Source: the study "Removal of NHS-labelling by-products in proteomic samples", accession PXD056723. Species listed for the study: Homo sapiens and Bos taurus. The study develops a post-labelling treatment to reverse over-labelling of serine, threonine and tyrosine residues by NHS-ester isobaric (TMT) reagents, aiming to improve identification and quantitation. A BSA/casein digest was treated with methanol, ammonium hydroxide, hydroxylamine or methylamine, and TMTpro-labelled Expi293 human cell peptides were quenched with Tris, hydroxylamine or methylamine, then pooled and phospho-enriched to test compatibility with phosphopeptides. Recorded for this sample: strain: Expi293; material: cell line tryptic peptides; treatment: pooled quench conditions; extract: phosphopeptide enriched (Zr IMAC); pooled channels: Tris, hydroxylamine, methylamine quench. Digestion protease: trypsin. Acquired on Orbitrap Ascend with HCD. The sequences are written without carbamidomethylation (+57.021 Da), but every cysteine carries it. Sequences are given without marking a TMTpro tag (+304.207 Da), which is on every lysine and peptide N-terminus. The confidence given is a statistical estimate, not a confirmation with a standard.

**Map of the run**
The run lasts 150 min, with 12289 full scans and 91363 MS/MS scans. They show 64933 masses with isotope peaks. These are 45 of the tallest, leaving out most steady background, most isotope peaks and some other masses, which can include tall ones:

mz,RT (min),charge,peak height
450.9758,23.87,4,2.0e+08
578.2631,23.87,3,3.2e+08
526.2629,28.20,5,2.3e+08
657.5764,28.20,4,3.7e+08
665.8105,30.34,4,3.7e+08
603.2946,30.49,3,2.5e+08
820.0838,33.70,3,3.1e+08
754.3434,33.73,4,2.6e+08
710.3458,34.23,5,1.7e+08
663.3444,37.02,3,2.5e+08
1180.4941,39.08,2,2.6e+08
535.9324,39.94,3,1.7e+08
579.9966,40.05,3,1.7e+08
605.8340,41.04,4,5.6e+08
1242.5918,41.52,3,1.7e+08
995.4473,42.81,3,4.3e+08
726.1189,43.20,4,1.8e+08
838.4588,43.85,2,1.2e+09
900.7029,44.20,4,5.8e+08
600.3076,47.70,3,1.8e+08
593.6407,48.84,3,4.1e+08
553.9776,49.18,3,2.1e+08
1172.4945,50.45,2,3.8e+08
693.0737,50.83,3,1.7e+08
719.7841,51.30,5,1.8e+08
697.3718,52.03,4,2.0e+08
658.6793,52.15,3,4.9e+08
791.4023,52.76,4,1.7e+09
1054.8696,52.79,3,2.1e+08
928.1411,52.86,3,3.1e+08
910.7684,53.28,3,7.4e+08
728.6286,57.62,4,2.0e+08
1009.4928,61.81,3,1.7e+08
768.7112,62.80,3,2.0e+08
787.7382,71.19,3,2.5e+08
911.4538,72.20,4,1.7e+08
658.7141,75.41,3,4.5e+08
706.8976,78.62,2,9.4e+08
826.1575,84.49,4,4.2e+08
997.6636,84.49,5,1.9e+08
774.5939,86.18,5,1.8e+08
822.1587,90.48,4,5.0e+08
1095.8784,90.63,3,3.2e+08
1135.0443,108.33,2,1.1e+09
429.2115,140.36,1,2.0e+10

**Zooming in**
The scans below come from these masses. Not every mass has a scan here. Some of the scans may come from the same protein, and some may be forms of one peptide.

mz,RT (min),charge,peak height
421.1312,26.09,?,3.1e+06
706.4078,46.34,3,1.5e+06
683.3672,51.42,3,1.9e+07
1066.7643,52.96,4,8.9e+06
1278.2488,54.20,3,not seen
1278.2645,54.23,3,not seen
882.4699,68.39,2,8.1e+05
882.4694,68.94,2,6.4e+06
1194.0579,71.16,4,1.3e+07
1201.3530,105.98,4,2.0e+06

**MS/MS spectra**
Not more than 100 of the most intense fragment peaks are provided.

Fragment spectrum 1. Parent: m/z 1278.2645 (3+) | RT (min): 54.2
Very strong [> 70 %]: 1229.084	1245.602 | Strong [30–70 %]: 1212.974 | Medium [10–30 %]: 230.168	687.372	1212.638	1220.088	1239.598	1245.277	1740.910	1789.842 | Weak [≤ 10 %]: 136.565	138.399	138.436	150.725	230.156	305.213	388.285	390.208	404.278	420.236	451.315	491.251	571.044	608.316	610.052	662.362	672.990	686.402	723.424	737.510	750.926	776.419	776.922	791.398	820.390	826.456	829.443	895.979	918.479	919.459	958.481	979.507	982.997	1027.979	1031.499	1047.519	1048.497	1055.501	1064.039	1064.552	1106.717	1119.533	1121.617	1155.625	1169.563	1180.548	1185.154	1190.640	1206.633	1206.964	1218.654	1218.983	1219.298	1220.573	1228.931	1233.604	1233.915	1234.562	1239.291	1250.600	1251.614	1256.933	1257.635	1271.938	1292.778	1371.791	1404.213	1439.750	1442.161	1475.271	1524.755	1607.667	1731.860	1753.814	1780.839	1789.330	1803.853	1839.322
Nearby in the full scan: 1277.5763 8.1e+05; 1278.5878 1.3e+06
Rank 1: VEEEQEADEEDVS(ph)EEEAESKEGTNK with an M+1 precursor
Estimated confidence: 90%
Source protein: Thioredoxin-related transmembrane protein 1 (TMX1, Q9H3N1)
Annotated peaks:
- y1 +K, 451.32
- y4 +GTN, 723.42
- y7 +SKE, 1371.79
- y7++, 686.40
- y8++ +E, 750.93
- b1 +V, 404.28
- b3 +EE, 662.36
- b4 +E, 791.40
- b5 +Q, 919.46
- b6 +E, 1048.50
- b7 +A, 1119.53
- b8 +D, 1234.56
- b11 +EED, 1607.67
- y14-H3PO4++, 1064.04
- y17-H3PO4++, 1250.60
- tag ion, 305.21

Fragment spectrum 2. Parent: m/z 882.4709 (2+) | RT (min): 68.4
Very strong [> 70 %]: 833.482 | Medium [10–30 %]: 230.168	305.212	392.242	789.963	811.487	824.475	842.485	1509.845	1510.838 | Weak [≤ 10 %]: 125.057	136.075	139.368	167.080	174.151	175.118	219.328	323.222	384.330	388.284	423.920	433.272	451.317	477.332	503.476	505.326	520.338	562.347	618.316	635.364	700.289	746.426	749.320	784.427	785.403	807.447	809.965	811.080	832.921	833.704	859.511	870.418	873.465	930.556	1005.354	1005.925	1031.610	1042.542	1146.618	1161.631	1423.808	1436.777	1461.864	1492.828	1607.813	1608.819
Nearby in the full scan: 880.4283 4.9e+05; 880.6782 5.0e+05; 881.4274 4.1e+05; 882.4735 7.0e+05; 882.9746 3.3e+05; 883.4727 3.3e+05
Rank 1: SLGPSLATDKS(ph)
Estimated confidence: 99%
Source protein: Thioredoxin-related transmembrane protein 1 (TMX1, Q9H3N1)
Annotated peaks:
- y2 +KS(ph), 618.32
- b1 +S, 392.24
- b2 +L, 505.33
- b3 +G, 562.35
- b5 +PS, 746.43
- b6 +L, 859.51
- b7 +A, 930.56
- b8 +T, 1031.61
- b9 +D, 1146.62
- b10++ +K, 789.96
- y2-H3PO4, 520.34
- y3-H3PO4, 635.36
- y5-H3PO4, 807.45
- y9-H3PO4, 1161.63
- a2, 477.33
- precursor-H3PO4++, 833.48
- precursor-H2O++, 873.47
- tag ion, 305.21

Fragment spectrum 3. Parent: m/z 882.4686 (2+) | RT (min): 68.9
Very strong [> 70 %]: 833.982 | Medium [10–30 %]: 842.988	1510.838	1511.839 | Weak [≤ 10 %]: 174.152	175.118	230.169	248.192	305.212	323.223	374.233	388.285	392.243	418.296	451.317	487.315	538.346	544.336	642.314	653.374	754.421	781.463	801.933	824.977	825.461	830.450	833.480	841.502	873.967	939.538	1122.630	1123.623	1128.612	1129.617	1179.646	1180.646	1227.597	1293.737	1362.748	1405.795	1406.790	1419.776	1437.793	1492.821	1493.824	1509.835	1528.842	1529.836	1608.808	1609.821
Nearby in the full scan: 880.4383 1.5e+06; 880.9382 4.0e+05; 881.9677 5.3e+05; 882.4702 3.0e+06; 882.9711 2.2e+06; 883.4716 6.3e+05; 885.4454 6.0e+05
Rank 1: S(ph)LGPSLATDKS
Estimated confidence: 90%
Source protein: Thioredoxin-related transmembrane protein 1 (TMX1, Q9H3N1)
Annotated peaks:
- y2 +KS, 538.35
- y3 +D, 653.37
- y4 +T, 754.42
- y5 +A, 825.46
- y8 +PSL, 1122.63
- y9 +G, 1179.65
- b3 +S(ph)LG, 642.31
- b2-H3PO4, 487.32
- b3-H3PO4, 544.34
- b6-H3PO4, 841.50
- b9-H3PO4, 1128.61
- precursor-H3PO4++, 833.48
- tag ion, 305.21

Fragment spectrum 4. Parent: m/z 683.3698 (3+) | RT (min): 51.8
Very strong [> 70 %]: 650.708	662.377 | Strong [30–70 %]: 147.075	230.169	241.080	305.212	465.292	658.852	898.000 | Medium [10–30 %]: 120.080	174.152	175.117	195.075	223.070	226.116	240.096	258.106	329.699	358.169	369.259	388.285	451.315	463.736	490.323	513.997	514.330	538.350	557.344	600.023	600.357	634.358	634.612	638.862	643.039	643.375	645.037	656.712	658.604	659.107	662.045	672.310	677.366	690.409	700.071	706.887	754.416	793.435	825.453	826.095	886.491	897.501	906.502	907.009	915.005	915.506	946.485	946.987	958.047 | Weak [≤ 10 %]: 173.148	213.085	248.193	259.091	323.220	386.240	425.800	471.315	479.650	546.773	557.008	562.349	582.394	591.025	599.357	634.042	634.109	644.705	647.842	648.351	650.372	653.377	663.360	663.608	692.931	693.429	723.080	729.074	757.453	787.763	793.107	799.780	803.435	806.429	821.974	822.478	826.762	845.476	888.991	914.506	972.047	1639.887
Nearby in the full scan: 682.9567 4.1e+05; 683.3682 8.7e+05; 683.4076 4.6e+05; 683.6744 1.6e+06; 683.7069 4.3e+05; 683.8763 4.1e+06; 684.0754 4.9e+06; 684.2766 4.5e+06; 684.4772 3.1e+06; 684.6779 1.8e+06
Relative to scan 3, the neutral mass is about 284.16 Da heavier. Recurring here: scan 3's y2, y3, y4 and y5.
Rank 1: QRS(ph)LGPSLATDKS
Estimated confidence: 90%
Source protein: Thioredoxin-related transmembrane protein 1 (TMX1, Q9H3N1)
Annotated peaks:
- y2 +KS, 538.35
- y3 +D, 653.38
- y4 +T, 754.42
- y5 +A, 825.45
- b5++, 463.74
- b9++, 647.84
- b12++ +TDK, 972.05
- b3-H3PO4++, 329.70
- b4-H3PO4++, 386.24
- b7-H2O++, 546.77
- b11-H3PO4++, 706.89
- precursor-H3PO4+++, 650.71
- precursor-H2O+++, 677.37
- tag ion, 305.21

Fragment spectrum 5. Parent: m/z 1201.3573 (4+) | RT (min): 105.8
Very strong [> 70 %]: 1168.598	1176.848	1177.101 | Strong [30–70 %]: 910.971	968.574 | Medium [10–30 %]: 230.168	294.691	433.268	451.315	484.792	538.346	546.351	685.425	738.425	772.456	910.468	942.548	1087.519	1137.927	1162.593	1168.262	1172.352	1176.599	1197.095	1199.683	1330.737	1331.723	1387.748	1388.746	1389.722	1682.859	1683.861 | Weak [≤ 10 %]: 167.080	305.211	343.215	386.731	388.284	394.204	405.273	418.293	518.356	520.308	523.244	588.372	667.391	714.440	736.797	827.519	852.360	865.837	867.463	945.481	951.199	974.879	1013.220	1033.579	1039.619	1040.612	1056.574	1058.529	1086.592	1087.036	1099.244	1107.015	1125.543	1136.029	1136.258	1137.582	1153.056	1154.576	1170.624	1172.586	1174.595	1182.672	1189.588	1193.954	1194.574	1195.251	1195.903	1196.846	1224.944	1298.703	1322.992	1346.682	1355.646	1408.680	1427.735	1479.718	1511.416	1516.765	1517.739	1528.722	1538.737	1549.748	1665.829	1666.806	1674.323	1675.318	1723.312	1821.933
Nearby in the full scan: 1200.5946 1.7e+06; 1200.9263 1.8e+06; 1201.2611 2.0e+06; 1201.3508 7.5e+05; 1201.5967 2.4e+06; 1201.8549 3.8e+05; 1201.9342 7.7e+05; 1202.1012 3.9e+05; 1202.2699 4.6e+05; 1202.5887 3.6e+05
Rank 1: LLSESAQPLKKVEEEQEADEEDVS(ph)EEEAESK with an M+1 precursor
Estimated confidence: 85%
Source protein: Thioredoxin-related transmembrane protein 1 (TMX1, Q9H3N1)
Annotated peaks:
- y1 +K, 451.32
- y2 +S, 538.35
- y3 +E, 667.39
- y4 +A, 738.43
- y5 +E, 867.46
- y7 +EE, 1125.54
- b1 +L, 418.29
- b7, 1033.58
- b17+++, 951.20
- b18+++ +A, 974.88
- b19+++ +D, 1013.22
- b21+++ +EE, 1099.24
- b22+++ +D, 1137.58
- b23+++ +V, 1170.62
- y8-H3PO4, 1194.57
- precursor-H3PO4++++, 1176.60
- precursor-NH3++++, 1196.85
- tag ion, 305.21
- precursor-H3PO4++++ M+1, 1176.85
- precursor-H3PO4++++ M+2, 1177.10
- precursor-NH3++++ M+1, 1197.10

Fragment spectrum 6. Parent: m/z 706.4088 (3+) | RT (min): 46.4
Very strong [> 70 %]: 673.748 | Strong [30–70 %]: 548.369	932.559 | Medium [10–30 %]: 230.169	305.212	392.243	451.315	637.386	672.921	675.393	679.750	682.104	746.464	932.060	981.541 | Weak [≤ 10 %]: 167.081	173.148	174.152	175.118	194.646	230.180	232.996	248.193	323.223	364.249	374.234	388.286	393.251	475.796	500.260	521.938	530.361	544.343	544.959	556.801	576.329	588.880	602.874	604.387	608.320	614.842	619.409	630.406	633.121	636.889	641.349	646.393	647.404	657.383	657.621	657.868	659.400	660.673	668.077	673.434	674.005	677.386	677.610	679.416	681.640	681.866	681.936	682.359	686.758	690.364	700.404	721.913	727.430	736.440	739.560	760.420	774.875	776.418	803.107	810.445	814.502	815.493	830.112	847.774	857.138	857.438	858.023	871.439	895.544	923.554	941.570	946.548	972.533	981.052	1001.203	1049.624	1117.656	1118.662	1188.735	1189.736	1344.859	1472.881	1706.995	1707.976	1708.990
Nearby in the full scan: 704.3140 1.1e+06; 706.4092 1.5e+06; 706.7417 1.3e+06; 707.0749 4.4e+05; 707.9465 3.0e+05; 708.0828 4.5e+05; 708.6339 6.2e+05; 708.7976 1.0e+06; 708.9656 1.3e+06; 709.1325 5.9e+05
Rank 1: SPSVPKS(ph)PTPK
Estimated confidence: 98%
Source protein: Alpha-parvin (PARVA, Q9NVD7)
Annotated peaks:
- y1 +K, 451.32
- y2 +P, 548.37
- y4 +PT, 746.46
- y7++ +PKS(ph), 721.91
- b1 +S, 392.24
- b3 +PS, 576.33
- b4 +V, 675.39
- b6++ +PK, 602.87
- y2-H2O, 530.36
- y5-H3PO4, 815.49
- y7-H3PO4++, 672.92
- y10-H2O, 1707.98
- y10-H3PO4++, 814.50
- b4-H2O, 657.38
- b7-H3PO4++, 637.39
- b9-H3PO4++, 736.44
- b9-H2O++, 776.42
- a1, 364.25
- a4, 647.40
- precursor-H3PO4+++, 673.75
- precursor-H2O+++, 700.40
- tag ion, 305.21
- y10-H2O M+1, 1708.99

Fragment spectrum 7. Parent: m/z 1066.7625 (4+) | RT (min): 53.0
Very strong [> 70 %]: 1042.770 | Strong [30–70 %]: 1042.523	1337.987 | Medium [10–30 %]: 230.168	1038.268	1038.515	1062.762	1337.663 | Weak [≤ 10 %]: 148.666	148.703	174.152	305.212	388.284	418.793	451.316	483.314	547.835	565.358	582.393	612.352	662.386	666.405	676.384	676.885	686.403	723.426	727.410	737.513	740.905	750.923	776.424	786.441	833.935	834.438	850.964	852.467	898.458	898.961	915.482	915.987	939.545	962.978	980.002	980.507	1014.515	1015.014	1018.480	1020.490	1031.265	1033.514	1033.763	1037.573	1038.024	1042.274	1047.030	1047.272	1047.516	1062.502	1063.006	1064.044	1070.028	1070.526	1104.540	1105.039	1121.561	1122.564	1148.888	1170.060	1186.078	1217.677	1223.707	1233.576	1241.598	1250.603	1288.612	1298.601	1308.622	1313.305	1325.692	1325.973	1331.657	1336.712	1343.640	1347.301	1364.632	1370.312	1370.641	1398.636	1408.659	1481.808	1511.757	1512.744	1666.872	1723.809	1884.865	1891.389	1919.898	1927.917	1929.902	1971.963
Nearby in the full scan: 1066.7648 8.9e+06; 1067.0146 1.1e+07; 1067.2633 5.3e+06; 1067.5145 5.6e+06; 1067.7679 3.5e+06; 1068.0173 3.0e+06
Rank 1: KVEEEQEADEEDVS(ph)EEEAESKEGTNK
Estimated confidence: 99%
Source protein: Thioredoxin-related transmembrane protein 1 (TMX1, Q9H3N1)
Annotated peaks:
- y1 +K, 451.32
- y2 +N, 565.36
- y3 +T, 666.41
- y4 +G, 723.43
- y5 +E, 852.47
- y7++ +SK, 686.40
- y8++ +E, 750.92
- y9++ +A, 786.44
- y10++ +E, 850.96
- y11++ +E, 915.48
- y12++ +E, 980.00
- b1 +K, 737.51
- b2++ +V, 418.79
- b3++ +E, 483.31
- b4++ +E, 547.84
- b5 +E, 1223.71
- b5++, 612.35
- b6++ +Q, 676.38
- b7++ +E, 740.91
- b8++ +A, 776.42
- b9 +D, 1666.87
- b9++, 833.94
- b10++ +E, 898.46
- b11++ +E, 962.98
- b12++ +D, 1020.49
- b13++ +V, 1070.03
- y13-H3PO4++, 1014.52
- y14-H3PO4++, 1064.04
- y15-H3PO4++, 1121.56
- y16-H3PO4++, 1186.08
- y17-H3PO4++, 1250.60
- y19-H3PO4++, 1343.64
- b14-H3PO4++, 1104.54
- b16-H3PO4++, 1233.58
- precursor-H3PO4++++, 1042.27
- precursor-NH3++++, 1062.50
- tag ion, 305.21
- b6++ M+1, 676.89
- b9++ M+1, 834.44
- b10++ M+1, 898.96
- y11++ M+1, 915.99
- y12++ M+1, 980.51
- y13-H3PO4++ M+1, 1015.01
- b13++ M+1, 1070.53
- b14-H3PO4++ M+1, 1105.04

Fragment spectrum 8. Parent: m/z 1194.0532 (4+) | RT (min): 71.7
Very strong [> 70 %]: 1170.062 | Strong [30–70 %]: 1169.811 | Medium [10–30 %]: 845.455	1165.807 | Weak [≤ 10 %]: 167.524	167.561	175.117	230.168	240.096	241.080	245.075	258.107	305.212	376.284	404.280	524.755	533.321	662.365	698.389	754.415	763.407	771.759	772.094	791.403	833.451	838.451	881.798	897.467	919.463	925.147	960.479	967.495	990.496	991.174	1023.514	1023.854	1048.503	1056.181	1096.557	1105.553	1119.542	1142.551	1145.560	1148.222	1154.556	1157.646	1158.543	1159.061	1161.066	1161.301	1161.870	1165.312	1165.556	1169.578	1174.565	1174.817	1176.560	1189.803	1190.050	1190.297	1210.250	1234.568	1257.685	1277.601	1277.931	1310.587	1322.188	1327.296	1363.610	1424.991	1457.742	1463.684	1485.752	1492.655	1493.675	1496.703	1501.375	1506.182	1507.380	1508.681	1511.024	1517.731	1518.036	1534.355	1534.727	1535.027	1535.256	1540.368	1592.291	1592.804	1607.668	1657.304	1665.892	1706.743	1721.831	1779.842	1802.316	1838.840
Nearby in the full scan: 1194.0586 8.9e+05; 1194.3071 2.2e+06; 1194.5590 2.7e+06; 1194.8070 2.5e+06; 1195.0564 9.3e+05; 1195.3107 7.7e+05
Rank 1: VEEEQEADEEDVSEEEAES(ph)KEGTNKDFPQNAIR
Estimated confidence: 50%
Alternatives: VEEEQEADEEDVS(ph)EEEAESKEGTNKDFPQNAIR (confidence 45%); VEEEQEADEEDVSEEEAESKEGT(ph)NKDFPQNAIR (confidence 5%)
Too few site-determining ions to place the modification firmly.
Source protein: Thioredoxin-related transmembrane protein 1 (TMX1, Q9H3N1)
Annotated peaks, taking the likeliest candidate:
- y1 +R, 175.12
- y6, 698.39
- y7 +F, 845.46
- y8 +D, 960.48
- y13++, 897.47
- y22+++, 1056.18
- b1 +V, 404.28
- b2 +E, 533.32
- b3 +E, 662.37
- b4 +E, 791.40
- b5 +Q, 919.46
- b6 +E, 1048.50
- b7 +A, 1119.54
- b8 +D, 1234.57
- b9 +E, 1363.61
- b10 +E, 1492.66
- b11 +D, 1607.67
- b12 +V, 1706.74
- y23-H3PO4++, 1592.29
- b21-H3PO4++, 1506.18
- a1, 376.28
- a4, 763.41
- precursor-NH3++++, 1189.80
- tag ion, 305.21
- precursor-NH3++++ M+1, 1190.05
- precursor-NH3++++ M+2, 1190.30
- y23-H3PO4++ M+1, 1592.80

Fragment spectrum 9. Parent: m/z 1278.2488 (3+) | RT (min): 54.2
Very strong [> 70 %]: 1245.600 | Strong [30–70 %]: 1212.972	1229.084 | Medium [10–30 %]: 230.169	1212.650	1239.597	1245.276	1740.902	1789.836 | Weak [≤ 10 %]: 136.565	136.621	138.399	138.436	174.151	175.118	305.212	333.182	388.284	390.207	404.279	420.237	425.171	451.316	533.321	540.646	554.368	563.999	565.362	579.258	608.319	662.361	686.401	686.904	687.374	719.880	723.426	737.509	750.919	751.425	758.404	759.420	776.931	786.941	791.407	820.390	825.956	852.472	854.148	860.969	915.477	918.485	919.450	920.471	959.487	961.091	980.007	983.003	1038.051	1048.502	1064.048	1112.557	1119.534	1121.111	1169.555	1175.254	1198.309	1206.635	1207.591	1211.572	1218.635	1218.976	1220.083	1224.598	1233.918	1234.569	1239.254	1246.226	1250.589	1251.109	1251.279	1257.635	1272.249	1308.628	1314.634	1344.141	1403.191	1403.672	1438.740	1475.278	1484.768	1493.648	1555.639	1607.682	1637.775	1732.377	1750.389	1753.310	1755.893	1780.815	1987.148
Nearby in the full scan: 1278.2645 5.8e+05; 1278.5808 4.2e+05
Rank 1: VEEEQEADEEDVS(ph)EEEAESKEGTNK with an M+1 precursor
Estimated confidence: 95%
Source protein: Thioredoxin-related transmembrane protein 1 (TMX1, Q9H3N1)
Annotated peaks:
- y1 +K, 451.32
- y2 +N, 565.36
- y4 +GT, 723.43
- y5 +E, 852.47
- y7++ +SK, 686.40
- y8++ +E, 750.92
- y11++ +EEA, 915.48
- y12++ +E, 980.01
- b1 +V, 404.28
- b2 +E, 533.32
- b3 +E, 662.36
- b4 +E, 791.41
- b5 +Q, 919.45
- b6 +E, 1048.50
- b7 +A, 1119.53
- b8 +D, 1234.57
- b11 +EED, 1607.68
- y14-H3PO4++, 1064.05
- y17-H3PO4++, 1250.59
- precursor-H3PO4+++, 1245.28
- precursor-NH3+++, 1272.25
- tag ion, 305.21
- y7++ M+1, 686.90
- y8++ M+1, 751.43
- precursor-H3PO4+++ M+1, 1245.60

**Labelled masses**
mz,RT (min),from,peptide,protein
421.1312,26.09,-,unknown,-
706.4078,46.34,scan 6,SPSVPKS(ph)PTPK,PARVA
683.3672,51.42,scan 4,QRS(ph)LGPSLATDKS,TMX1
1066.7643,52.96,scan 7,KVEEEQEADEEDVS(ph)EEEAESKEGTNK,TMX1
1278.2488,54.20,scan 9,VEEEQEADEEDVS(ph)EEEAESKEGTNK with an M+1 precursor,TMX1
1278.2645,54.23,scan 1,VEEEQEADEEDVS(ph)EEEAESKEGTNK with an M+1 precursor,TMX1
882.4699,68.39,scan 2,SLGPSLATDKS(ph),TMX1
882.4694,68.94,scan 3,S(ph)LGPSLATDKS,TMX1
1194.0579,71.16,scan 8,VEEEQEADEEDVSEEEAES(ph)KEGTNKDFPQNAIR (site uncertain),TMX1
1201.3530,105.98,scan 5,LLSESAQPLKKVEEEQEADEEDVS(ph)EEEAESK with an M+1 precursor,TMX1

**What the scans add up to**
- Scans 1, 2, 3, 4, 5, 7, 8 and 9: 6 peptides of Thioredoxin-related transmembrane protein 1 (TMX1, Q9H3N1). These scans cover residues 224-280 of its 280 residues.